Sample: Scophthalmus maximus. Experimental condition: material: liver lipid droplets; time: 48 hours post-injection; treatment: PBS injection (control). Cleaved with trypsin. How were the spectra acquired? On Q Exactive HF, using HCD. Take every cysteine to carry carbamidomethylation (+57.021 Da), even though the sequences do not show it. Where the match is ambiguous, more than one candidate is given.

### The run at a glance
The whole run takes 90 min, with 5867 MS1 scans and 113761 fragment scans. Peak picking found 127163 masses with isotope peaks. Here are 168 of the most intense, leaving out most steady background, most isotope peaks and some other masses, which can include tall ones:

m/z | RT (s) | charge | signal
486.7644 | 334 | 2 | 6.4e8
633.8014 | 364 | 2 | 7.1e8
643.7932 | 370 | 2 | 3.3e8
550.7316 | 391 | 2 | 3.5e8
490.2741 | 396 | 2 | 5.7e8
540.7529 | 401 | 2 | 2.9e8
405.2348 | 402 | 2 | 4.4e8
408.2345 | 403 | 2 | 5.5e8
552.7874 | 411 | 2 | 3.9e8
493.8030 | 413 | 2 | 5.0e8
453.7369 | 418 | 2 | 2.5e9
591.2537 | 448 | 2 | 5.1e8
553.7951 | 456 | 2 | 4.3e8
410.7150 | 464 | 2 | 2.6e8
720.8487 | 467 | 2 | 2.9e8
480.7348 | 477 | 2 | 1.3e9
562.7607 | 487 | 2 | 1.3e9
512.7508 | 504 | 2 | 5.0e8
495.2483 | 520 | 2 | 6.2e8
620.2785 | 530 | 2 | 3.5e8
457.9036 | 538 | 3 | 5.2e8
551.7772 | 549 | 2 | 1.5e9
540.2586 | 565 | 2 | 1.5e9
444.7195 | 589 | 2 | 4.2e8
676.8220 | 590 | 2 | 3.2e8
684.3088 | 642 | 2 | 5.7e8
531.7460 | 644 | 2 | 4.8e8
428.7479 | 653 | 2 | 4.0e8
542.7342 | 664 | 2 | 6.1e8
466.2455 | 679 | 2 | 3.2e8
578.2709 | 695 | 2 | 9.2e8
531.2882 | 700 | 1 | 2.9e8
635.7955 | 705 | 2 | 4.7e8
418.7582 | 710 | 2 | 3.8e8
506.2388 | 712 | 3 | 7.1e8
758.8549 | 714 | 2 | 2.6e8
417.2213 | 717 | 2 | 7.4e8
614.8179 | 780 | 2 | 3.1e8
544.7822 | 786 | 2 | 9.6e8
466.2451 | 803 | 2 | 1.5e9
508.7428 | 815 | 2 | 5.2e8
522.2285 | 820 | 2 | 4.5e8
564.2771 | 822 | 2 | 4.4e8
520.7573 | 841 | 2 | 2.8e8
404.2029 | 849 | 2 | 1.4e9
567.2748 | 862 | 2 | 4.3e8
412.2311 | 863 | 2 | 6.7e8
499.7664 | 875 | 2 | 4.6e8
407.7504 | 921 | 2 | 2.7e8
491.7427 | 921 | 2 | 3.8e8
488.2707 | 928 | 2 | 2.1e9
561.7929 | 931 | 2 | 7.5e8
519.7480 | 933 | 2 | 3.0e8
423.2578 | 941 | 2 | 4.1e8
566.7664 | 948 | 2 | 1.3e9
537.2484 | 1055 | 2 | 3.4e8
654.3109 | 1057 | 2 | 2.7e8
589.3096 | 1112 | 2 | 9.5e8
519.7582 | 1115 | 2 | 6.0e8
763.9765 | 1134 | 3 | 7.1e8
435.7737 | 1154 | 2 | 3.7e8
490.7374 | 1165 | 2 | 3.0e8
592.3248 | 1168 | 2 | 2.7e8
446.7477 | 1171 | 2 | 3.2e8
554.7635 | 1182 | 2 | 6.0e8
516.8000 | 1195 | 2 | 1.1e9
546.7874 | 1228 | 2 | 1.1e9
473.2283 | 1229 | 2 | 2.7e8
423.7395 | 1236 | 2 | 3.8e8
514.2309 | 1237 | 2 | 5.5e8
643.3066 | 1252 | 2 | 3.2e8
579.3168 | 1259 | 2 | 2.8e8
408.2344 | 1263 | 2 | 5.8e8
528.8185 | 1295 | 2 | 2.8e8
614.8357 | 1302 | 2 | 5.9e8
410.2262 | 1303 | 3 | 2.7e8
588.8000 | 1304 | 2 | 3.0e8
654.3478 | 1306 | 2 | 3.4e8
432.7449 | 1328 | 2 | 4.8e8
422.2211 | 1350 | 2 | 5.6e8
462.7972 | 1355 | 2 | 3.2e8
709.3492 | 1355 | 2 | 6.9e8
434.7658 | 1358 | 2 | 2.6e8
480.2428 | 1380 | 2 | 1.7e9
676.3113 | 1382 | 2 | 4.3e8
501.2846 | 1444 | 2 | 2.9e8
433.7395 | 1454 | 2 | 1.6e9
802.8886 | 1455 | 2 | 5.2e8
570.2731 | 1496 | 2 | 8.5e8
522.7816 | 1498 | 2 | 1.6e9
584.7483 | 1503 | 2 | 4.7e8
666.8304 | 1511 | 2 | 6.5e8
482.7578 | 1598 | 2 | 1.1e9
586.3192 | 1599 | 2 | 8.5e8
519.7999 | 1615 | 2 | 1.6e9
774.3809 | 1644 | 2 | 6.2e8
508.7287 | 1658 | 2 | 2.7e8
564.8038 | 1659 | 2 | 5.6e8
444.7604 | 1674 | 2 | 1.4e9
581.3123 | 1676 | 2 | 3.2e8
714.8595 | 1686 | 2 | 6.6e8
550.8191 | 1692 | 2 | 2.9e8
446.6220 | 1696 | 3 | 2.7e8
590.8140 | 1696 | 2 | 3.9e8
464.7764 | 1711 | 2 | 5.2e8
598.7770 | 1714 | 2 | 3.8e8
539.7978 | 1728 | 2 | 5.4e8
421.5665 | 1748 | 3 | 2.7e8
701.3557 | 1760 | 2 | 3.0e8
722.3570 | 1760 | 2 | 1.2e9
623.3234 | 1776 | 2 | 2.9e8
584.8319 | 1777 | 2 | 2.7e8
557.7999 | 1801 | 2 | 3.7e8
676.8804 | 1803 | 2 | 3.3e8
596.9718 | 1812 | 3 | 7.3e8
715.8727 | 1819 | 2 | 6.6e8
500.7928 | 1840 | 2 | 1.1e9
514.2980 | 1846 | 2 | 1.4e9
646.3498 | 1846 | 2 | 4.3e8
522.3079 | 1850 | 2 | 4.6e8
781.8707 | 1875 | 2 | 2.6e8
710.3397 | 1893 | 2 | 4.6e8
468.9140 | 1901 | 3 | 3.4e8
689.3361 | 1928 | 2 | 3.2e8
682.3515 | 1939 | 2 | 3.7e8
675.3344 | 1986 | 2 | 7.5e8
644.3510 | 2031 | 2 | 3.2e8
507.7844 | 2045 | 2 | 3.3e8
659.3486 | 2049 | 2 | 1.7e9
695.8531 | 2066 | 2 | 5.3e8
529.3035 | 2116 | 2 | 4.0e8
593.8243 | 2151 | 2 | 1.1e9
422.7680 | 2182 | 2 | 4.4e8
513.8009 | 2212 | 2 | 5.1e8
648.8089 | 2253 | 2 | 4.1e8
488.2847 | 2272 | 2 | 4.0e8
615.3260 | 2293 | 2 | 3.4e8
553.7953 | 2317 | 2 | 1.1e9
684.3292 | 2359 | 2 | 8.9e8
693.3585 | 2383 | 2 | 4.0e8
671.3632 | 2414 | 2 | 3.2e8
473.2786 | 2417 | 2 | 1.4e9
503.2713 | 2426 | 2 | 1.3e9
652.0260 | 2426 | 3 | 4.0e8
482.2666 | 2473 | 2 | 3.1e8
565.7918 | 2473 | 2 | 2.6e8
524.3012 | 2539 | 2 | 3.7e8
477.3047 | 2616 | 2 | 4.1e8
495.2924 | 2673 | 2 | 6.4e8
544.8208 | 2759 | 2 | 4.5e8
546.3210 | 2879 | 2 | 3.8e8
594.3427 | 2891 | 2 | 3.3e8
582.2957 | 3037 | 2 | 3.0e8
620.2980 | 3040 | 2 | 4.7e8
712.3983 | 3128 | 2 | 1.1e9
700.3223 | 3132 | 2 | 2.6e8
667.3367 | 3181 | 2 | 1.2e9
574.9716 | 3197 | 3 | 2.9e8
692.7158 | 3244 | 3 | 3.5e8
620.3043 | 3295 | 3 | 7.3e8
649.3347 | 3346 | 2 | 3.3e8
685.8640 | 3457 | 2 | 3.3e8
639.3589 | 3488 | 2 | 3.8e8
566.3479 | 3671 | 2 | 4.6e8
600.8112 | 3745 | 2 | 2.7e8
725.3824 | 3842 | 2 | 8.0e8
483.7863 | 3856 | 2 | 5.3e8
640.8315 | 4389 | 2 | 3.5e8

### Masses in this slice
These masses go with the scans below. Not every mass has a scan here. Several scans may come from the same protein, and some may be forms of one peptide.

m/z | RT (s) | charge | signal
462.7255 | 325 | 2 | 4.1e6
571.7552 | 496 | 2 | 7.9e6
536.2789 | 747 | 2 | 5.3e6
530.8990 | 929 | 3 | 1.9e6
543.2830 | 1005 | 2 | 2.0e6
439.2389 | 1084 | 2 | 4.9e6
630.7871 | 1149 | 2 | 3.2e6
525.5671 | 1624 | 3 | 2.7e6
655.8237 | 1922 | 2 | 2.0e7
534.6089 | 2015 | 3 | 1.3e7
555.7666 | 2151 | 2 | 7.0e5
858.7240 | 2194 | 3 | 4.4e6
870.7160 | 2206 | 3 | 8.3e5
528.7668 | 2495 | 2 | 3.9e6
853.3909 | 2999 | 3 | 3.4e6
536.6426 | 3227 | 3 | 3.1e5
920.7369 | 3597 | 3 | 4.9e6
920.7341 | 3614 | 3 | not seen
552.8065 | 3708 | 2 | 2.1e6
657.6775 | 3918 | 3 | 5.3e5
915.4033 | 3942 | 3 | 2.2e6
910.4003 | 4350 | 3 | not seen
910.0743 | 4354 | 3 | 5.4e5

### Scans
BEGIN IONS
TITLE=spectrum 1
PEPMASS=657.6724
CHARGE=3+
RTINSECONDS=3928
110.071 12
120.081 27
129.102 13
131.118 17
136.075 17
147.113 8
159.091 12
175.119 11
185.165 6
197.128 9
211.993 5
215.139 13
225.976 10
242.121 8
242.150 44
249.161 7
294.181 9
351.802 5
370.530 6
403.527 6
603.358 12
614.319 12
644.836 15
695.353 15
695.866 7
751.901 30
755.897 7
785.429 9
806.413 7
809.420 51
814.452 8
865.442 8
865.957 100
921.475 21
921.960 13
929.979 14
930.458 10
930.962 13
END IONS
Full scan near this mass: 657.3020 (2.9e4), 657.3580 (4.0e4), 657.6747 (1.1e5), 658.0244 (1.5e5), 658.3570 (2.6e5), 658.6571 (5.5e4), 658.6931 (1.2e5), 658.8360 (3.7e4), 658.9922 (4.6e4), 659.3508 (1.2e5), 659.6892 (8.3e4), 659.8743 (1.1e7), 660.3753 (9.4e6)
Proposed sequence: no reliable match

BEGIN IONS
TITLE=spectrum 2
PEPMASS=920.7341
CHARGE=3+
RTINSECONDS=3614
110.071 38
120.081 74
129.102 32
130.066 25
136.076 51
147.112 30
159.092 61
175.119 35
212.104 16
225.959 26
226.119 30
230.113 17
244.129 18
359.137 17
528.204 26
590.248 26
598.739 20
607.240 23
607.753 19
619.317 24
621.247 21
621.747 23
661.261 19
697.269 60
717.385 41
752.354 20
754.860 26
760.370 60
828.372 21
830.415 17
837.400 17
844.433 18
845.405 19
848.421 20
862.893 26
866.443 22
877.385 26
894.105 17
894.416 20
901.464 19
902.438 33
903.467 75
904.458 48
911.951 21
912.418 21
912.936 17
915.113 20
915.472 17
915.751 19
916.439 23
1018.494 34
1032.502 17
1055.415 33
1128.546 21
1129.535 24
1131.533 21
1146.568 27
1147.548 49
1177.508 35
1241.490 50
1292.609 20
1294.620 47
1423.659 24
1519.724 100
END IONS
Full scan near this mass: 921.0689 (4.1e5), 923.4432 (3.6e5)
Proposed sequence: SNHGPGM[Oxidation]PM[Oxidation]NWPQFEDWSIDLNR - fairly confident, 90%
Source protein: Protein kinase C and casein kinase substrate in neurons 2 (PACSIN2, A0A2U9B2Z6)
Interpreted peaks: 175.119 -> y1, 717.385 -> y6, 903.467 -> y7, 1018.494 -> y8, 1147.548 -> y9, 1294.620 -> y10, 1519.724 -> y12, 760.370 -> y12 2+, 697.269 -> b7, 1055.415 -> b10, 528.204 -> b10 2+, 1241.490 -> b11, 621.247 -> b11 2+, 1129.535 -> y9-H2O, 661.261 -> b12-NH3 2+, 212.104 -> internal-GPG, 226.119 -> internal-PQ, 359.137 -> internal-PM[Oxidation]N, 110.071 -> imm. H, 120.081 -> imm. F, 159.092 -> imm. W, 621.747 -> b11 2+ M+1

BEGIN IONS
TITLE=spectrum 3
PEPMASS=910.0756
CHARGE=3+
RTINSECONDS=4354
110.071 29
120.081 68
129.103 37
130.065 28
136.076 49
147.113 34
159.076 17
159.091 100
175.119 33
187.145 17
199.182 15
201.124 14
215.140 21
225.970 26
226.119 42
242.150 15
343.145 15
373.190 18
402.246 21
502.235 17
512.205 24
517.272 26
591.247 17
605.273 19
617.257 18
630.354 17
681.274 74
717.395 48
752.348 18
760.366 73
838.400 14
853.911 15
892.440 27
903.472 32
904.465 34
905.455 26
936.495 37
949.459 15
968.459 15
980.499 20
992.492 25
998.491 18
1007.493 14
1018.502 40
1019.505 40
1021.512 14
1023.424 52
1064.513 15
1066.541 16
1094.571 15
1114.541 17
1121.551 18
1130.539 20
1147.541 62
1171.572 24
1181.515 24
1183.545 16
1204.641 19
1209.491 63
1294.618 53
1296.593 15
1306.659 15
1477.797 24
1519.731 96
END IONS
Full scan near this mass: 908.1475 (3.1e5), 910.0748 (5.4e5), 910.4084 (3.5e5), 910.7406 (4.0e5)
Compared with scan 2, this peptide measures about 31.98 Da lighter. The peaks in common include that scan's y1, y6, y7, y8, y9, y10, y12 and y12 2+. Moved by the same mass, divided by the ion's charge: scan 2's b10 to 1023.424, b10 2+ to 512.205, b11 to 1209.491.
Proposed sequence: SNHGPGMPMNWPQFEDWSIDLNR - confident, 99%
Source protein: Protein kinase C and casein kinase substrate in neurons 2 (PACSIN2, A0A2U9B2Z6)
Interpreted peaks: 175.119 -> y1, 402.246 -> y3, 517.272 -> y4, 630.354 -> y5, 717.395 -> y6, 903.472 -> y7, 1018.502 -> y8, 1147.541 -> y9, 1294.618 -> y10, 1519.731 -> y12, 760.366 -> y12 2+, 681.274 -> b7, 1023.424 -> b10, 512.205 -> b10 2+, 1209.491 -> b11, 201.124 -> internal-SI, 226.119 -> internal-PQ, 343.145 -> internal-PMN, 373.190 -> internal-PQF, 502.235 -> internal-PQFE, 617.257 -> internal-PQFED, 110.071 -> imm. H, 120.081 -> imm. F, 159.091 -> imm. W, 1019.505 -> y8 M+1

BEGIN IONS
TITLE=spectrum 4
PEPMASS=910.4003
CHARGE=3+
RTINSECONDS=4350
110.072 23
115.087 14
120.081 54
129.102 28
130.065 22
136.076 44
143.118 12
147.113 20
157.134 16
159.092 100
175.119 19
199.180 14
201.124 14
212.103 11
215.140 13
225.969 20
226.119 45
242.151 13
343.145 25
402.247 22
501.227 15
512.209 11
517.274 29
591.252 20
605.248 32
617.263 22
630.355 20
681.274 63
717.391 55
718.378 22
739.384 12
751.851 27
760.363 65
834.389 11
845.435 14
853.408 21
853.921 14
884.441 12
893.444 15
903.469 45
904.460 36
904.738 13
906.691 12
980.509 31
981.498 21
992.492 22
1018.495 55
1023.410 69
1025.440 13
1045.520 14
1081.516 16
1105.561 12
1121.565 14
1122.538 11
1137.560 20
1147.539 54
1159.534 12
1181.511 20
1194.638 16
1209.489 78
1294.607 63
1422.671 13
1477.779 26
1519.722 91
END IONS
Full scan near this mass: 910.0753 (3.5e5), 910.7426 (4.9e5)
Proposed sequence: SNHGPGMPMNWPQFEDWSIDLNR selected as M+1 - fairly confident, 90%
Source protein: Protein kinase C and casein kinase substrate in neurons 2 (PACSIN2, A0A2U9B2Z6)
Interpreted peaks: 175.119 -> y1, 402.247 -> y3, 517.274 -> y4, 630.355 -> y5, 717.391 -> y6, 903.469 -> y7, 1018.495 -> y8, 1147.539 -> y9, 1294.607 -> y10, 1422.671 -> y11, 1519.722 -> y12, 760.363 -> y12 2+, 853.408 -> y13 2+, 681.274 -> b7, 1023.410 -> b10, 512.209 -> b10 2+, 1209.489 -> b11, 605.248 -> b11 2+, 751.851 -> y12-NH3 2+, 201.124 -> internal-SI, 212.103 -> internal-GPG, 226.119 -> internal-PQ, 343.145 -> internal-PMN, 110.072 -> imm. H, 120.081 -> imm. F, 159.092 -> imm. W

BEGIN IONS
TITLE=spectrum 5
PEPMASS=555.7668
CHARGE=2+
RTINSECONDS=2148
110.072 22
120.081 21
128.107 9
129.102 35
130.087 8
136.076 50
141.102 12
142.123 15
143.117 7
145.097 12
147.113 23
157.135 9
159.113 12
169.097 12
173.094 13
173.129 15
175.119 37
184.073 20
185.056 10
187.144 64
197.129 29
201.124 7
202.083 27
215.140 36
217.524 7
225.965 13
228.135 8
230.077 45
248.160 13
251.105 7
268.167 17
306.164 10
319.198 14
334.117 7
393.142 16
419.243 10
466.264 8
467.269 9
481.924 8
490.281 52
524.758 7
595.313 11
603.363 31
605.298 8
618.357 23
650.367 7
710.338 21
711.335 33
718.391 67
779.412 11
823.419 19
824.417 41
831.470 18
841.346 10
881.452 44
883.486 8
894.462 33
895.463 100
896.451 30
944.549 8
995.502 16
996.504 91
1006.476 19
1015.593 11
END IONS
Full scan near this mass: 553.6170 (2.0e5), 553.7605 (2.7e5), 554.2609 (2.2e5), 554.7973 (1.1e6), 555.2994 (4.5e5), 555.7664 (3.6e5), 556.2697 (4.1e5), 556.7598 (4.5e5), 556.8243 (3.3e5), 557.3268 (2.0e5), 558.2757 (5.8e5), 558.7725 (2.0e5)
Proposed sequence: NDYDIALMR - confident, 99%
Source protein: Putative transmembrane protease serine 4-like (SMAX5B_013320, A0A2U9B4Z4)
Interpreted peaks: 175.119 -> y1, 419.243 -> y3, 490.281 -> y4, 603.363 -> y5, 718.391 -> y6, 881.452 -> y7, 230.077 -> b2, 393.142 -> b3, 202.083 -> a2, 136.076 -> imm. Y
Apparently also in the isolation window: ITALDEFATK/2 at m/z 554.80, with 147.113 -> y1, 215.140 -> b2, 248.160 -> y2, 319.198 -> y3, 466.264 -> y4, 595.313 -> y5, 710.338 -> y6, 823.419 -> y7, 995.502 -> y9

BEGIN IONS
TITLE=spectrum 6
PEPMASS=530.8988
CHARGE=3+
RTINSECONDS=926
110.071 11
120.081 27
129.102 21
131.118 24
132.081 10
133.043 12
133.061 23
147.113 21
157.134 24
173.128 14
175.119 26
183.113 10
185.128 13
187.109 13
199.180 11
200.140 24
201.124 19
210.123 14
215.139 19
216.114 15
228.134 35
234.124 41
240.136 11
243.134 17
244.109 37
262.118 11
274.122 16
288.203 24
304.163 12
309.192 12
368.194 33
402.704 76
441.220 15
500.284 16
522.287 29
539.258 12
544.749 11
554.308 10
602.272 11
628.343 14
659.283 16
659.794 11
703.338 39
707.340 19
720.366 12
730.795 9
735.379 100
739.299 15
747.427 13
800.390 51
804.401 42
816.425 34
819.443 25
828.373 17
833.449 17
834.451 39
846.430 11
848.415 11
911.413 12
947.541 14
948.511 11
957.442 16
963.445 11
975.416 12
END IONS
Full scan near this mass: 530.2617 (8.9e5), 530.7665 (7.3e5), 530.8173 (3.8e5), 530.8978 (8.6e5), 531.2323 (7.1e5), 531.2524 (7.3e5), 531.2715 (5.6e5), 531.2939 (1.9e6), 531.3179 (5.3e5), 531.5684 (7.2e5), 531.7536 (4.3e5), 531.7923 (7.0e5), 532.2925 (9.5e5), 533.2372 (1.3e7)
Proposed sequence: LCNDLM[Oxidation]NCLHER - fairly confident, 90%
Source protein: Protein kinase C and casein kinase substrate in neurons 2 (PACSIN2, A0A2U9B2Z6)
Interpreted peaks: 175.119 -> y1, 304.163 -> y2, 441.220 -> y3, 554.308 -> y4, 828.373 -> y6, 975.416 -> y7, 544.749 -> y8 2+, 602.272 -> y9 2+, 659.283 -> y10 2+, 739.299 -> y11 2+, 274.122 -> b2, 911.413 -> y7-CH4SO, 730.795 -> y11-NH3 2+, 110.071 -> imm. H, 133.043 -> imm. C(cam)

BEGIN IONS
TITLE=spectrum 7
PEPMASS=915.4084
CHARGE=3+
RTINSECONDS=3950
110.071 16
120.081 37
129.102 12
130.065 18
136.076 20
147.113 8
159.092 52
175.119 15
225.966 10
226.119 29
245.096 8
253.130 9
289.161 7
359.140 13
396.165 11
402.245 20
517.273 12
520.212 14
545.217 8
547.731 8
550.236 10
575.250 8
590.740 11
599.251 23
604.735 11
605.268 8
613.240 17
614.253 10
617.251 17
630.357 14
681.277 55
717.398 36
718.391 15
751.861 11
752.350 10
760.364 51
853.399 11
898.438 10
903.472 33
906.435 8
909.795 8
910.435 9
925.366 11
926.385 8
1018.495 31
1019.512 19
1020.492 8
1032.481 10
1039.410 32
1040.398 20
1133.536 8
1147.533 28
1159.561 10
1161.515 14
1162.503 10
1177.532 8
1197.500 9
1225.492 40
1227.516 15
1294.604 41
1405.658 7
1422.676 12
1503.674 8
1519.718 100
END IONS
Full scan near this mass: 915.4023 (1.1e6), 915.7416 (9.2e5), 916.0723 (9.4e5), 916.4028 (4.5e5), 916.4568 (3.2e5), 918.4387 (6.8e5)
Relative to scan 2, the neutral mass is about 15.98 Da lighter. Shared peaks include scan 2's y1, y6, y7, y8, y9, y10, y12 and y12 2+. Shifted by that mass, divided by the ion's charge: that scan's b7 to 681.277, b10 2+ to 520.212, b11 to 1225.492.
Proposed sequence: SNHGPGMPM[Oxidation]NWPQFEDWSIDLNR - confident, 98%
Source protein: Protein kinase C and casein kinase substrate in neurons 2 (PACSIN2, A0A2U9B2Z6)
Interpreted peaks: 175.119 -> y1, 289.161 -> y2, 402.245 -> y3, 517.273 -> y4, 630.357 -> y5, 717.398 -> y6, 903.472 -> y7, 1018.495 -> y8, 1147.533 -> y9, 1294.604 -> y10, 1422.676 -> y11, 1519.718 -> y12, 760.364 -> y12 2+, 853.399 -> y13 2+, 910.435 -> y14 2+, 1032.481 -> y16 2+, 396.165 -> b4, 550.236 -> b6, 681.277 -> b7, 925.366 -> b9, 1039.410 -> b10, 520.212 -> b10 2+, 1225.492 -> b11, 613.240 -> b11 2+, 1405.658 -> y11-NH3, 751.861 -> y12-NH3 2+, 604.735 -> b11-NH3 2+, 1197.500 -> a11, 226.119 -> internal-PQ, 245.096 -> internal-PM[Oxidation], 359.140 -> internal-PM[Oxidation]N, 545.217 -> internal-PM[Oxidation]NW, 110.071 -> imm. H, 120.081 -> imm. F, 159.092 -> imm. W

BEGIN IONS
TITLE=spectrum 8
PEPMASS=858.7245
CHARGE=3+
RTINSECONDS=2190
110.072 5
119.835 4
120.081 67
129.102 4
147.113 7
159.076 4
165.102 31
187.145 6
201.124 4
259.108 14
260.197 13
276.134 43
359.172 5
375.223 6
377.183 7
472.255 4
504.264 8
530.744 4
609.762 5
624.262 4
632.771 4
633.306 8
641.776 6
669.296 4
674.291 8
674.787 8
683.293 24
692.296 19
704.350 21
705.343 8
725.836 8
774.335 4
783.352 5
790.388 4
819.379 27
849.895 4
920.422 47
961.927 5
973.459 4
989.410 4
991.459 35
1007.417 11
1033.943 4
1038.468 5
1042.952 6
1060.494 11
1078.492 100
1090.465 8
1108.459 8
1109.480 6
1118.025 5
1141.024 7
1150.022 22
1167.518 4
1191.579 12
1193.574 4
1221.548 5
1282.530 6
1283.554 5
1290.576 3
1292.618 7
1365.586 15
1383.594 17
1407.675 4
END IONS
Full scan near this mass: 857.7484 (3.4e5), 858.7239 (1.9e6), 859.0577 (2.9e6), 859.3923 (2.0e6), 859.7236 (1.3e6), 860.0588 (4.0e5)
Proposed sequence: FQTIYHTM[Oxidation]EDTISATDAEEDLK - confident, 99%
Source protein: Protein kinase C and casein kinase substrate in neurons 2 (PACSIN2, A0A2U9B2Z6)
Interpreted peaks: 147.113 -> y1, 260.197 -> y2, 375.223 -> y3, 504.264 -> y4, 633.306 -> y5, 704.350 -> y6, 819.379 -> y7, 920.422 -> y8, 991.459 -> y9, 1078.492 -> y10, 1191.579 -> y11, 1292.618 -> y12, 1407.675 -> y13, 1042.952 -> y18 2+, 1150.022 -> y20 2+, 276.134 -> b2, 377.183 -> b3, 790.388 -> b6, 1038.468 -> b8, 1167.518 -> b9, 1282.530 -> b10, 641.776 -> b10 2+, 1383.594 -> b11, 692.296 -> b11 2+, 129.102 -> y1-H2O, 973.459 -> y9-H2O, 1060.494 -> y10-H2O, 530.744 -> y10-H2O 2+, 1033.943 -> y18-H2O 2+, 1118.025 -> y20-CH4SO 2+, 1141.024 -> y20-H2O 2+, 259.108 -> b2-NH3, 359.172 -> b3-H2O, 472.255 -> b4-H2O, 632.771 -> b10-H2O 2+, 1365.586 -> b11-H2O, 683.293 -> b11-H2O 2+, 783.352 -> b13-H2O 2+, 159.076 -> internal-SA, 201.124 -> internal-IS, 110.072 -> imm. H, 120.081 -> imm. F

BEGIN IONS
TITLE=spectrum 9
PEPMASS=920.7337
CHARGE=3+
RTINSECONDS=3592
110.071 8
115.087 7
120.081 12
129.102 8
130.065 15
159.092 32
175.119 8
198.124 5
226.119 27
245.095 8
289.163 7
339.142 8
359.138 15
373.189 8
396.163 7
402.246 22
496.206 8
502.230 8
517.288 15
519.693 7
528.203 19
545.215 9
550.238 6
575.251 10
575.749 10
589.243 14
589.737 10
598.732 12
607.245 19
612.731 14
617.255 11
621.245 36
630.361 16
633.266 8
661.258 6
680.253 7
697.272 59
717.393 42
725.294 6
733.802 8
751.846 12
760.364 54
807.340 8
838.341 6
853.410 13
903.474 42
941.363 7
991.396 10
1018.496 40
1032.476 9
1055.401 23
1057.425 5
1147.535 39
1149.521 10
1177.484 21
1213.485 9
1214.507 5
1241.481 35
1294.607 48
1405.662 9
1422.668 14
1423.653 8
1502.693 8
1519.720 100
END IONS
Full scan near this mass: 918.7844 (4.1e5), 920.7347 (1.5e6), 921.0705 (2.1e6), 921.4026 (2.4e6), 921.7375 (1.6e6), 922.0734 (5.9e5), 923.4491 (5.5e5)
The same precursor as scan 2 and at about the same time. Shared peaks include scan 2's y1, y6, y7, y8, y9, y10, y12 and y12 2+.
Proposed sequence: SNHGPGM[Oxidation]PM[Oxidation]NWPQFEDWSIDLNR - confident, 99%
Source protein: Protein kinase C and casein kinase substrate in neurons 2 (PACSIN2, A0A2U9B2Z6)
Interpreted peaks: 175.119 -> y1, 289.163 -> y2, 402.246 -> y3, 630.361 -> y5, 717.393 -> y6, 903.474 -> y7, 1018.496 -> y8, 1147.535 -> y9, 1294.607 -> y10, 1422.668 -> y11, 1519.720 -> y12, 760.364 -> y12 2+, 853.410 -> y13 2+, 1032.476 -> y16 2+, 339.142 -> b3, 396.163 -> b4, 550.238 -> b6, 697.272 -> b7, 941.363 -> b9, 1055.401 -> b10, 528.203 -> b10 2+, 1241.481 -> b11, 621.245 -> b11 2+, 733.802 -> b13 2+, 807.340 -> b14 2+, 1502.693 -> y12-NH3, 751.846 -> y12-NH3 2+, 680.253 -> b7-NH3, 519.693 -> b10-NH3 2+, 1177.484 -> b11-CH4SO, 612.731 -> b11-NH3 2+, 661.258 -> b12-NH3 2+, 725.294 -> b13-NH3 2+, 1057.425 -> b18-NH3 2+, 1213.485 -> a11, 198.124 -> internal-PQ-CO, 226.119 -> internal-PQ, 245.095 -> internal-M[Oxidation]P, 359.138 -> internal-PM[Oxidation]N, 373.189 -> internal-PQF, 502.230 -> internal-PQFE, 545.215 -> internal-PM[Oxidation]NW, 617.255 -> internal-PQFED, 110.071 -> imm. H, 120.081 -> imm. F, 159.092 -> imm. W

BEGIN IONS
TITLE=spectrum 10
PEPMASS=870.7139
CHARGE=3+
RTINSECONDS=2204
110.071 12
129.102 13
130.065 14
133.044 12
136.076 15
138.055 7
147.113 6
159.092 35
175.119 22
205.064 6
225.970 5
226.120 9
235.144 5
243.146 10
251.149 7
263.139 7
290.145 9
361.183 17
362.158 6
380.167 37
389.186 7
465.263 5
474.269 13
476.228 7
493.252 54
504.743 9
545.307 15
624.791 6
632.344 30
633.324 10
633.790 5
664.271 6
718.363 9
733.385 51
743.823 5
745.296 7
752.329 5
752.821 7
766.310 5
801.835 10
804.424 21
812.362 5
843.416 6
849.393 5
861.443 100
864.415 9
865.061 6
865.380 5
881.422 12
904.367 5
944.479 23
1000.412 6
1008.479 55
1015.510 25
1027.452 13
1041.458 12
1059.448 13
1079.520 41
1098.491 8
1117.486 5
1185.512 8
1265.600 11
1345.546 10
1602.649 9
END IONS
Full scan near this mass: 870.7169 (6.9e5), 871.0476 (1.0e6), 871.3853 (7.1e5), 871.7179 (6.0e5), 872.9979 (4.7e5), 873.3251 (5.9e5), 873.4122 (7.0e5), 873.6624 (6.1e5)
Proposed sequence: NQHIPQYCGSCWAM[Oxidation]GATSALADR - confident, 99%
Source protein: Cathepsin Z (LOC118311712, A0A8D3AM47)
Interpreted peaks: 175.119 -> y1, 290.145 -> y2, 361.183 -> y3, 474.269 -> y4, 545.307 -> y5, 632.344 -> y6, 733.385 -> y7, 804.424 -> y8, 861.443 -> y9, 1008.479 -> y10, 504.743 -> y10 2+, 1079.520 -> y11, 1265.600 -> y12, 1059.448 -> y19 2+, 380.167 -> b3, 493.252 -> b4, 718.363 -> b6, 881.422 -> b7, 1041.458 -> b8, 1098.491 -> b9, 1185.512 -> b10, 1345.546 -> b11, 766.310 -> b12 2+, 1602.649 -> b13, 801.835 -> b13 2+, 944.479 -> y10-CH4SO, 624.791 -> y12-NH3 2+, 1027.452 -> y19-CH4SO 2+, 362.158 -> b3-H2O, 476.228 -> b4-NH3, 664.271 -> b11-H2O 2+, 205.064 -> internal-M[Oxidation]G, 226.120 -> internal-PQ, 251.149 -> internal-HI, 389.186 -> internal-PQY, 110.071 -> imm. H, 133.044 -> imm. C(cam), 136.076 -> imm. Y, 159.092 -> imm. W

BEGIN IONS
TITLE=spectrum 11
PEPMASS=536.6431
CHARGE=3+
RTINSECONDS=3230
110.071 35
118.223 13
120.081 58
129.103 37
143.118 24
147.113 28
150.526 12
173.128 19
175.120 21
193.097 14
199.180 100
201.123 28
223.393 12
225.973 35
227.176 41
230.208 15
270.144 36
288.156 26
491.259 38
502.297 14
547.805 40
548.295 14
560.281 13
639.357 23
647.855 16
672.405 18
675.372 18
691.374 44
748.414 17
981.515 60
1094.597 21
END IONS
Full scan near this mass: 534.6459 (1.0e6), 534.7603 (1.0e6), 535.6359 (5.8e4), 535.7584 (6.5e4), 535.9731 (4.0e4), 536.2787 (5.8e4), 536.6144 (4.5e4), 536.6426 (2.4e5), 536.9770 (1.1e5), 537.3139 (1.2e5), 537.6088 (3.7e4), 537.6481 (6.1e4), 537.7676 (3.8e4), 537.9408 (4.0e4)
Proposed sequence: LLSSLLN[Deamidated]NLHVVER - tentative, 55%; or LLSSLLNN[Deamidated]LHVVER - tentative, 45%
The peaks do not settle the modification site.
Source protein: NCBP2 antisense 2 (head to head) (NCBP2AS2, A0A2U9C2M8)
Interpreted peaks (first sequence): 175.120 -> y1, 502.297 -> y4, 639.357 -> y5, 981.515 -> y8, 491.259 -> y8 2+, 1094.597 -> y9, 547.805 -> y9 2+, 647.855 -> y11 2+, 691.374 -> y12 2+, 227.176 -> b2, 199.180 -> a2, 173.128 -> internal-LS-CO, 201.123 -> internal-LS, 270.144 -> internal-LSS-H2O, 288.156 -> internal-LSS, 110.071 -> imm. H

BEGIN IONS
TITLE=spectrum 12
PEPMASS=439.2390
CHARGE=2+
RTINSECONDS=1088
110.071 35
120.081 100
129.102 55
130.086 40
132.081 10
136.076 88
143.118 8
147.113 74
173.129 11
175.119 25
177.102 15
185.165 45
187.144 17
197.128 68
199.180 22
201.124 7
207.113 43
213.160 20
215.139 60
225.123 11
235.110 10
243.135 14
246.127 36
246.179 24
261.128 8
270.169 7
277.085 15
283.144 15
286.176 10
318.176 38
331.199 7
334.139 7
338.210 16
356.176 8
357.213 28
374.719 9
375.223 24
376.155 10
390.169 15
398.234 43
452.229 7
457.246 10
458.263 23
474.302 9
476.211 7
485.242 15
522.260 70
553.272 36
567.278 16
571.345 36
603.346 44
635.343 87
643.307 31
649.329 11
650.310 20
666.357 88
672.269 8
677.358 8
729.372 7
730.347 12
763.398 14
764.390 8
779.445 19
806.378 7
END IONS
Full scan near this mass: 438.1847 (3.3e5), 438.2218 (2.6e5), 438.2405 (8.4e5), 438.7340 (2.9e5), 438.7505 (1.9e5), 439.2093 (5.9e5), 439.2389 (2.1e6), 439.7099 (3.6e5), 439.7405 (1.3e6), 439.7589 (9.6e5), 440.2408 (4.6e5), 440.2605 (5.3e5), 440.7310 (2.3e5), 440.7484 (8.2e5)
Proposed sequence: ELLM[Oxidation]EVK - confident, 98%
Source protein: Protein kinase C and casein kinase substrate in neurons 2 (PACSIN2, A0A2U9B2Z6)
Interpreted peaks: 147.113 -> y1, 246.179 -> y2, 375.223 -> y3, 522.260 -> y4, 635.343 -> y5, 318.176 -> y5 2+, 374.719 -> y6 2+, 243.135 -> b2, 129.102 -> y1-H2O, 130.086 -> y1-NH3, 357.213 -> y3-H2O, 458.263 -> y4-CH4SO, 571.345 -> y5-CH4SO, 286.176 -> y5-CH4SO 2+, 225.123 -> b2-H2O, 338.210 -> b3-H2O, 485.242 -> b4-H2O, 215.139 -> a2, 376.155 -> internal-M[Oxidation]EV, 390.169 -> internal-LM[Oxidation]E

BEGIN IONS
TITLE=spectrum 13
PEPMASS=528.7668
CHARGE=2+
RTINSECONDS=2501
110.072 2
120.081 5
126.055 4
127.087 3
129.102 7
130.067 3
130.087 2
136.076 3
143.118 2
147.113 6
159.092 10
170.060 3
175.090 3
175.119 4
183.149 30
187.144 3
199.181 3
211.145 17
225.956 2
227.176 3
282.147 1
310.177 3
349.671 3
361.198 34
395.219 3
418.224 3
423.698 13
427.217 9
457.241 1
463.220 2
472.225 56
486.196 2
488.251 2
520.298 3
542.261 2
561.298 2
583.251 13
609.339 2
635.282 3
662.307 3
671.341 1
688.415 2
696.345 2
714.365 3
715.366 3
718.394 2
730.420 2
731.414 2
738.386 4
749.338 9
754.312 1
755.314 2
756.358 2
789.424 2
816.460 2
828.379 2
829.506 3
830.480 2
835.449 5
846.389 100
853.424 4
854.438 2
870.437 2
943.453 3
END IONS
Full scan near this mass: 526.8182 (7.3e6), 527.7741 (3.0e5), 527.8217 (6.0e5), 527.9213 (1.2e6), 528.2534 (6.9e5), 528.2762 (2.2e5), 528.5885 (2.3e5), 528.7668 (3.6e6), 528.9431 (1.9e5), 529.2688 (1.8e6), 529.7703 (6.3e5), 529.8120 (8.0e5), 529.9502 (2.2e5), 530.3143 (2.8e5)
Proposed sequence: LPPSWDWR - confident, 99%
Source protein: Cathepsin Z (LOC118311712, A0A8D3AM47)
Interpreted peaks: 175.119 -> y1, 361.198 -> y2, 662.307 -> y4, 749.338 -> y5, 846.389 -> y6, 423.698 -> y6 2+, 943.453 -> y7, 472.225 -> y7 2+, 211.145 -> b2, 696.345 -> b6, 828.379 -> y6-H2O, 463.220 -> y7-H2O 2+, 183.149 -> a2, 282.147 -> internal-PPS, 486.196 -> internal-PSWD, 583.251 -> internal-PPSWD, 159.092 -> imm. W

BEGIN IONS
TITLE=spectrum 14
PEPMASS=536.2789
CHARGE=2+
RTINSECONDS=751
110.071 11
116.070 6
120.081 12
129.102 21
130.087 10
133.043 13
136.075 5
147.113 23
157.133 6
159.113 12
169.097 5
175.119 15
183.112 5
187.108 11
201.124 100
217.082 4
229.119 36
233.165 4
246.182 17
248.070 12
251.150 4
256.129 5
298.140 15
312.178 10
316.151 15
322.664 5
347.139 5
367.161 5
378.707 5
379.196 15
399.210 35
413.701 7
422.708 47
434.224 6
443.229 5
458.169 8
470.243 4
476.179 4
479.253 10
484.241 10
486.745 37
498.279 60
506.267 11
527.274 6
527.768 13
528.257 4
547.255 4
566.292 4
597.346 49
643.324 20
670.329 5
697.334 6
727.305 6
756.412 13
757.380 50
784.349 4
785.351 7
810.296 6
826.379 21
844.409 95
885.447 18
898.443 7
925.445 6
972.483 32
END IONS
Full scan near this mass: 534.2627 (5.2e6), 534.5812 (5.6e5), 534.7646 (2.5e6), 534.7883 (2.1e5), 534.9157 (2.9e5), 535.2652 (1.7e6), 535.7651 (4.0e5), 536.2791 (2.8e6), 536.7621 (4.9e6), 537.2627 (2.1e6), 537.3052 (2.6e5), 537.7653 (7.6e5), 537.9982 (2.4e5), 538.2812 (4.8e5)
Proposed sequence: VSELHMEVK - confident, 99%
Source protein: Protein kinase C and casein kinase substrate in neurons 2 (PACSIN2, A0A2U9B2Z6)
Interpreted peaks: 147.113 -> y1, 246.182 -> y2, 506.267 -> y4, 643.324 -> y5, 756.412 -> y6, 378.707 -> y6 2+, 885.447 -> y7, 443.229 -> y7 2+, 972.483 -> y8, 486.745 -> y8 2+, 187.108 -> b2, 316.151 -> b3, 566.292 -> b5, 697.334 -> b6, 826.379 -> b7, 925.445 -> b8, 129.102 -> y1-H2O, 130.087 -> y1-NH3, 434.224 -> y7-H2O 2+, 169.097 -> b2-H2O, 298.140 -> b3-H2O, 159.113 -> a2, 527.274 -> precursor-H2O 2+, 527.768 -> precursor-NH3 2+, 110.071 -> imm. H
Apparently also in the isolation window: DLSCVVSHR/2 at m/z 536.76, with 175.119 -> y1, 229.119 -> b2, 312.178 -> y2, 399.210 -> y3, 476.179 -> b4, 498.279 -> y4, 597.346 -> y5, 757.380 -> y6, 844.409 -> y7

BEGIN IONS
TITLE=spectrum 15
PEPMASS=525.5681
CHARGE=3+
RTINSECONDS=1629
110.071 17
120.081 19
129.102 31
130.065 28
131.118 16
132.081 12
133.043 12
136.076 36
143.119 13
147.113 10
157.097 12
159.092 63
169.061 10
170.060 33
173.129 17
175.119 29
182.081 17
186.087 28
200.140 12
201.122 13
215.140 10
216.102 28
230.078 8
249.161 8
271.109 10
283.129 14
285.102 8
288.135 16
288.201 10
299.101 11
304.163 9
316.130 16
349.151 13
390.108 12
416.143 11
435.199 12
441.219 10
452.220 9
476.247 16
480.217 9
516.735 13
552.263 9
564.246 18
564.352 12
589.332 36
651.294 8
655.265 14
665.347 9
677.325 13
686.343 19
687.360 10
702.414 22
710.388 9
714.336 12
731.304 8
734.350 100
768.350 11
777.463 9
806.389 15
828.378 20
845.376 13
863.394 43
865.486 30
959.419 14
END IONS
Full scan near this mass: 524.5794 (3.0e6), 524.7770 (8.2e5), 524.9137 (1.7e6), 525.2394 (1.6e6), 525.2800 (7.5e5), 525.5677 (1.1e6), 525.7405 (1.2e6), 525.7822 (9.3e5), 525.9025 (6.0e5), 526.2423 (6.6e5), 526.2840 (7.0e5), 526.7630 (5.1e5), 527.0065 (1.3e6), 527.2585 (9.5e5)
Against scan 6, this peptide measures about 15.99 Da lighter. The peaks in common include scan 6's y1, y2, y3 and y6. Moved by the same mass, divided by the ion's charge: scan 6's y7 to 959.419, y10 2+ to 651.294, y11 2+ to 731.304.
Proposed sequence: LCNDLMNCLHER - fairly confident, 90%
Source protein: Protein kinase C and casein kinase substrate in neurons 2 (PACSIN2, A0A2U9B2Z6)
Interpreted peaks: 175.119 -> y1, 304.163 -> y2, 441.219 -> y3, 714.336 -> y5, 828.378 -> y6, 959.419 -> y7, 480.217 -> y7 2+, 651.294 -> y10 2+, 731.304 -> y11 2+, 110.071 -> imm. H, 133.043 -> imm. C(cam)
Apparently also in the isolation window: WEGIEMER/2 at m/z 525.24, with 316.130 -> b2, 435.199 -> y3, 564.246 -> y4, 677.325 -> y5, 734.350 -> y6, 863.394 -> y7

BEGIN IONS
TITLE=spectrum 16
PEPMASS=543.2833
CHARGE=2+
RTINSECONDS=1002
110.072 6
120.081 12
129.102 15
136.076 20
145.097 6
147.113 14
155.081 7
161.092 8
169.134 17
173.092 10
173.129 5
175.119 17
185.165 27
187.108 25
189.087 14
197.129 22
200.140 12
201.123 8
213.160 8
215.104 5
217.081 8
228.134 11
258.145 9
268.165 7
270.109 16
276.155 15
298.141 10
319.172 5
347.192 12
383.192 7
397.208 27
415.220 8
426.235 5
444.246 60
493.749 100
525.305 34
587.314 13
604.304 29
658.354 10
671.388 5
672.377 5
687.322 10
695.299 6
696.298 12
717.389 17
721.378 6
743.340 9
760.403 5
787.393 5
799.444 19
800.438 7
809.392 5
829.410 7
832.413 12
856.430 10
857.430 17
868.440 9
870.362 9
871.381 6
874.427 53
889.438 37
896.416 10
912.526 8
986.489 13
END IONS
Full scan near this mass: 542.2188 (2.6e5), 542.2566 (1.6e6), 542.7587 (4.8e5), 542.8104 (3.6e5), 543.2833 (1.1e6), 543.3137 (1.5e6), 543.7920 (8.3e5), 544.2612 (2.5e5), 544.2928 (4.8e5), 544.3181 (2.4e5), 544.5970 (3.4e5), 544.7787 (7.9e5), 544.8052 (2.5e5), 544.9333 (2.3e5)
Proposed sequence: VPGDLGEVGSR - confident, 99%
Source protein: NCBP2 antisense 2 (head to head) (NCBP2AS2, A0A2U9C2M8)
Interpreted peaks: 175.119 -> y1, 319.172 -> y3, 604.304 -> y6, 717.389 -> y7, 832.413 -> y8, 889.438 -> y9, 986.489 -> y10, 493.749 -> y10 2+, 197.129 -> b2, 169.134 -> a2, 270.109 -> internal-PGD, 383.192 -> internal-PGDL

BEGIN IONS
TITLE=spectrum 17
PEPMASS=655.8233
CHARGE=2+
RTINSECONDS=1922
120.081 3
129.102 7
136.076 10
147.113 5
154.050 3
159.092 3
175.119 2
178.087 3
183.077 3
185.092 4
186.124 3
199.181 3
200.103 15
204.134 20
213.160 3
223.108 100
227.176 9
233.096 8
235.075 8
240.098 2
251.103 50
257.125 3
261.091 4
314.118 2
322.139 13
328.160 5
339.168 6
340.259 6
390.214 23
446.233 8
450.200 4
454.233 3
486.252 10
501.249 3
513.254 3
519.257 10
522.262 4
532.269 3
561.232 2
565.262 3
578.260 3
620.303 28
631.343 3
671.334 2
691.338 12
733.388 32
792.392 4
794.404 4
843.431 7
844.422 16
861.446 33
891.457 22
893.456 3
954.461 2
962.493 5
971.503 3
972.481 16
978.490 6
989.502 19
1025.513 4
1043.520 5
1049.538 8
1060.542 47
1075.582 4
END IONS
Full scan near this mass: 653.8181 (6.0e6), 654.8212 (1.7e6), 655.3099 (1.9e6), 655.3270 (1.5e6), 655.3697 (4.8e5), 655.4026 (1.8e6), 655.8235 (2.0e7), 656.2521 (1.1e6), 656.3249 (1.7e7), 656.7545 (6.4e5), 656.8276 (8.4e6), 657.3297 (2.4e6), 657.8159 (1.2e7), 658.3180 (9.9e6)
Proposed sequence: SYAQQLTEWGK - confident, 99%
Source protein: Protein kinase C and casein kinase substrate in neurons 2 (PACSIN2, A0A2U9B2Z6)
Interpreted peaks: 147.113 -> y1, 204.134 -> y2, 390.214 -> y3, 519.257 -> y4, 620.303 -> y5, 733.388 -> y6, 861.446 -> y7, 989.502 -> y8, 1060.542 -> y9, 251.103 -> b2, 322.139 -> b3, 450.200 -> b4, 578.260 -> b5, 691.338 -> b6, 792.392 -> b7, 129.102 -> y1-H2O, 186.124 -> y2-H2O, 501.249 -> y4-H2O, 843.431 -> y7-H2O, 844.422 -> y7-NH3, 971.503 -> y8-H2O, 972.481 -> y8-NH3, 486.252 -> y8-H2O 2+, 1043.520 -> y9-NH3, 522.262 -> y9-NH3 2+, 561.232 -> b5-NH3, 223.108 -> a2, 200.103 -> internal-AQ, 257.125 -> internal-QQ, 328.160 -> internal-AQQ, 136.076 -> imm. Y, 159.092 -> imm. W

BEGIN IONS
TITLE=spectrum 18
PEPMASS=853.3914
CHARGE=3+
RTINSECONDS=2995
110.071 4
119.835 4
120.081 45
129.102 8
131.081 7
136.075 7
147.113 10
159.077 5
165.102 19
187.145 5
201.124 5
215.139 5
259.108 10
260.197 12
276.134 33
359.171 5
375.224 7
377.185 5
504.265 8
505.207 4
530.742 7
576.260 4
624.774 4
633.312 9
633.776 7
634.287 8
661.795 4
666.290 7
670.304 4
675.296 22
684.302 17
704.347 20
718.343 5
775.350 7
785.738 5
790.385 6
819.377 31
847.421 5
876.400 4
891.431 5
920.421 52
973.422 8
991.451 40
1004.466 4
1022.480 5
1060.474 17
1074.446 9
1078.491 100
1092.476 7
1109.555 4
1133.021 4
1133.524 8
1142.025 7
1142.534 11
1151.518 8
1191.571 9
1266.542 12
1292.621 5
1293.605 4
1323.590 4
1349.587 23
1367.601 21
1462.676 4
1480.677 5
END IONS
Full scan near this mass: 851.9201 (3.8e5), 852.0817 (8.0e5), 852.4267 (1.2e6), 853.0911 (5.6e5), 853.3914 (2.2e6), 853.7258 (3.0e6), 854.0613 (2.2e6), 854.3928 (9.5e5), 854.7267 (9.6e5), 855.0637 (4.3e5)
Against scan 8, the neutral mass is about 16.00 Da lighter. Shared peaks include scan 8's y5, y6, y7, y8, y9, y10, y11 and y12. Shifted by that mass, divided by the ion's charge: that scan's b8 to 1022.480, b9 to 1151.518, b10 to 1266.542, b10 2+ to 633.776, b11 to 1367.601.
Proposed sequence: FQTIYHTMEDTISATDAEEDLK - confident, 99%
Source protein: Protein kinase C and casein kinase substrate in neurons 2 (PACSIN2, A0A2U9B2Z6)
Interpreted peaks: 147.113 -> y1, 260.197 -> y2, 375.224 -> y3, 504.265 -> y4, 633.312 -> y5, 704.347 -> y6, 819.377 -> y7, 920.421 -> y8, 991.451 -> y9, 1078.491 -> y10, 1191.571 -> y11, 1292.621 -> y12, 1142.025 -> y20 2+, 276.134 -> b2, 377.185 -> b3, 790.385 -> b6, 891.431 -> b7, 1022.480 -> b8, 1151.518 -> b9, 576.260 -> b9 2+, 1266.542 -> b10, 633.776 -> b10 2+, 1367.601 -> b11, 684.302 -> b11 2+, 1480.677 -> b12, 1092.476 -> b19 2+, 129.102 -> y1-H2O, 1060.474 -> y10-H2O, 530.742 -> y10-H2O 2+, 1133.021 -> y20-H2O 2+, 259.108 -> b2-NH3, 359.171 -> b3-H2O, 1004.466 -> b8-H2O, 624.774 -> b10-H2O 2+, 1349.587 -> b11-H2O, 675.296 -> b11-H2O 2+, 1462.676 -> b12-H2O, 775.350 -> b13-H2O 2+, 131.081 -> internal-SA-CO, 159.077 -> internal-SA, 187.145 -> internal-TI-CO, 201.124 -> internal-IS, 215.139 -> internal-TI, 110.071 -> imm. H, 120.081 -> imm. F, 136.075 -> imm. Y, 1133.524 -> y20-H2O 2+ M+1, 1142.534 -> y20 2+ M+1

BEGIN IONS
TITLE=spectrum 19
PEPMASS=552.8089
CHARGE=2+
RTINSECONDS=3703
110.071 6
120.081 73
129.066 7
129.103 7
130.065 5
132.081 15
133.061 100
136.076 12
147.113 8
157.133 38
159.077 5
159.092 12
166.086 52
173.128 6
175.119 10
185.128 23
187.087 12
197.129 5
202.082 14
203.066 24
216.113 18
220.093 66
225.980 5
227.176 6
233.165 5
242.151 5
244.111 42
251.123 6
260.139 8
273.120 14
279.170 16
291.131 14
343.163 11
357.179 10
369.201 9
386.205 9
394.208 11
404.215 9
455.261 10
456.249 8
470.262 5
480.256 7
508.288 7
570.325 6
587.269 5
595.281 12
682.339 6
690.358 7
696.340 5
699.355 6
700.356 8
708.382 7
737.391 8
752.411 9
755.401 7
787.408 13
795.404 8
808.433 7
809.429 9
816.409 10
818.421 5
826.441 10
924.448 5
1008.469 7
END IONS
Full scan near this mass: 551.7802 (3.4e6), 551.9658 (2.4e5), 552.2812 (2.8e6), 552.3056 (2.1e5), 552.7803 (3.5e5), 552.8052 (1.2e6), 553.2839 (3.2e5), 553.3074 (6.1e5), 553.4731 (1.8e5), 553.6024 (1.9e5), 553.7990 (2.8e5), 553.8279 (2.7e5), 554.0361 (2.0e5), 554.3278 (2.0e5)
Proposed sequence: no confident match

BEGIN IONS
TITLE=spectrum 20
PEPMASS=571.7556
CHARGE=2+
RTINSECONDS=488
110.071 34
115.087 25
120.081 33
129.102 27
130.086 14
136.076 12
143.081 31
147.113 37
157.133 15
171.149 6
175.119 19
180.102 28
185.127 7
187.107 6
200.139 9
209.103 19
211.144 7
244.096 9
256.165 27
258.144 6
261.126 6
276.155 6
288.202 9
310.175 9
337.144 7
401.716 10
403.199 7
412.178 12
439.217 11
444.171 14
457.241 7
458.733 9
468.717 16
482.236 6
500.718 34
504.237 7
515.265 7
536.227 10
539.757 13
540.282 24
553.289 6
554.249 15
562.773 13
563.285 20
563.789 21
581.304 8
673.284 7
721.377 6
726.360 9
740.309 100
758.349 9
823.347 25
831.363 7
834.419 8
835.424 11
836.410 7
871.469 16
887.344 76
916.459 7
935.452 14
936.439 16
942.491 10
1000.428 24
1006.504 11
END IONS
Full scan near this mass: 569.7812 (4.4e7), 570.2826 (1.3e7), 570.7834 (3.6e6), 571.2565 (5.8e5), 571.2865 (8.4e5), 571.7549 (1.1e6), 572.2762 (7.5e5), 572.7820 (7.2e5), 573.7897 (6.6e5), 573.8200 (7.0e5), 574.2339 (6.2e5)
Proposed sequence: AALM[Oxidation]GEDYEK - confident, 99%
Source protein: Protein kinase C and casein kinase substrate in neurons 2 (PACSIN2, A0A2U9B2Z6)
Interpreted peaks: 147.113 -> y1, 276.155 -> y2, 439.217 -> y3, 554.249 -> y4, 740.309 -> y6, 887.344 -> y7, 444.171 -> y7 2+, 1000.428 -> y8, 500.718 -> y8 2+, 143.081 -> b2, 256.165 -> b3, 403.199 -> b4, 129.102 -> y1-H2O, 130.086 -> y1-NH3, 258.144 -> y2-H2O, 823.347 -> y7-CH4SO, 412.178 -> y7-CH4SO 2+, 468.717 -> y8-CH4SO 2+, 115.087 -> a2, 539.757 -> precursor-CH4SO 2+, 157.133 -> internal-AL-CO, 185.127 -> internal-AL, 261.126 -> internal-LM[Oxidation], 136.076 -> imm. Y

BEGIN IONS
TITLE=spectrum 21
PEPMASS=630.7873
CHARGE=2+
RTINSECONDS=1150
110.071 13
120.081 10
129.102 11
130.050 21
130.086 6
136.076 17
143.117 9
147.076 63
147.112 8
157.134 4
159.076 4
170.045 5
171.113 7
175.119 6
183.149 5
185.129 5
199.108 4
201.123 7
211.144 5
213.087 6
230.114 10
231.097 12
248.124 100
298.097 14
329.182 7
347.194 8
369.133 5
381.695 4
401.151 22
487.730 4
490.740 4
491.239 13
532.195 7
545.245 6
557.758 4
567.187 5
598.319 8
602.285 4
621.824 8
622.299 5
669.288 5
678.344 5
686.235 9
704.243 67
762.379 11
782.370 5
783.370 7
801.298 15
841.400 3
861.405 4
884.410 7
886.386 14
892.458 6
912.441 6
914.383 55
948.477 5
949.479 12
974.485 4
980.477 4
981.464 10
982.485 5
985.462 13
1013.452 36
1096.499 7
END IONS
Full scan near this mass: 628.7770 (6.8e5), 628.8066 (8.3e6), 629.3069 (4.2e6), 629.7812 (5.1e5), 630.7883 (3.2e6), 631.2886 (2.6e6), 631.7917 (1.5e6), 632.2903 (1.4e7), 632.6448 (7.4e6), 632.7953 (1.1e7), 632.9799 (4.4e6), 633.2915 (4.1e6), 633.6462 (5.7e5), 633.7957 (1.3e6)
Proposed sequence: HCAYGDPIVTQ - confident, 99%
Source protein: Cathepsin Z (LOC118311712, A0A8D3AM47)
Interpreted peaks: 147.076 -> y1, 248.124 -> y2, 347.194 -> y3, 892.458 -> y8, 298.097 -> b2, 369.133 -> b3, 532.195 -> b4, 704.243 -> b6, 801.298 -> b7, 401.151 -> b7 2+, 914.383 -> b8, 1013.452 -> b9, 557.758 -> b10 2+, 130.050 -> y1-NH3, 230.114 -> y2-H2O, 231.097 -> y2-NH3, 329.182 -> y3-H2O, 686.235 -> b6-H2O, 1096.499 -> b10-H2O, 886.386 -> a8, 985.462 -> a9, 183.149 -> internal-PI-CO, 201.123 -> internal-VT, 211.144 -> internal-PI, 213.087 -> internal-DP, 110.071 -> imm. H, 136.076 -> imm. Y

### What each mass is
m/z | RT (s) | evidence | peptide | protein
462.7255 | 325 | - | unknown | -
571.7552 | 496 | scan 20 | AALM[Oxidation]GEDYEK | PACSIN2
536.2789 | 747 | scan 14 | VSELHMEVK | PACSIN2
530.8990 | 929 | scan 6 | LCNDLM[Oxidation]NCLHER | PACSIN2
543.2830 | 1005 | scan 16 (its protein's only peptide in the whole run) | VPGDLGEVGSR | NCBP2AS2 (rests on one peptide)
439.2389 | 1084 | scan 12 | ELLM[Oxidation]EVK | PACSIN2
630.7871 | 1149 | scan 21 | HCAYGDPIVTQ | Cathepsin Z (A0A8D3AM47)
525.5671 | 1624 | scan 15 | LCNDLMNCLHER | PACSIN2
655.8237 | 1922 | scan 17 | SYAQQLTEWGK | PACSIN2
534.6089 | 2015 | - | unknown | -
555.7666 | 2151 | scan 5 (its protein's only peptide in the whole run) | NDYDIALMR | Putative transmembrane protease serine 4-like (A0A2U9B4Z4) (rests on one peptide)
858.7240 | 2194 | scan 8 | FQTIYHTM[Oxidation]EDTISATDAEEDLK | PACSIN2
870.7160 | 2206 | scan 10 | NQHIPQYCGSCWAM[Oxidation]GATSALADR | Cathepsin Z (A0A8D3AM47)
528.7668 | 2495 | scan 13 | LPPSWDWR | Cathepsin Z (A0A8D3AM47)
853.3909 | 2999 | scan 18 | FQTIYHTMEDTISATDAEEDLK | PACSIN2
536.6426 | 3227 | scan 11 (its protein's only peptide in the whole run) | LLSSLLN[Deamidated]NLHVVER (site uncertain) | NCBP2AS2 (rests on one peptide)
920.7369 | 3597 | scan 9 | SNHGPGM[Oxidation]PM[Oxidation]NWPQFEDWSIDLNR | PACSIN2
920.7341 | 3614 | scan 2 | SNHGPGM[Oxidation]PM[Oxidation]NWPQFEDWSIDLNR | PACSIN2
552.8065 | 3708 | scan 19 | unknown | -
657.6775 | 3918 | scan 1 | unknown | -
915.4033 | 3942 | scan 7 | SNHGPGMPM[Oxidation]NWPQFEDWSIDLNR | PACSIN2
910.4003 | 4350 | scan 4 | SNHGPGMPMNWPQFEDWSIDLNR selected as M+1 | PACSIN2
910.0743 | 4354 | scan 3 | SNHGPGMPMNWPQFEDWSIDLNR | PACSIN2

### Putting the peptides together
- Scans 2, 3, 4, 6, 7, 8, 9, 12, 14, 15, 17, 18 and 20: 7 peptides of Protein kinase C and casein kinase substrate in neurons 2 (PACSIN2, A0A2U9B2Z6). These scans cover residues 36-47, 53-63, 92-110, 245-251, 262-283 and 287-309 of its 490 residues.
- Scans 10, 13 and 21: 3 peptides of Cathepsin Z (LOC118311712, A0A8D3AM47). These scans cover residues 112-119, 132-154 and 346-356 of its 359 residues.
- Scans 11 and 16: 2 peptides of NCBP2 antisense 2 (head to head) (NCBP2AS2, A0A2U9C2M8). These scans cover residues 5-18 and 66-76 of its 101 residues.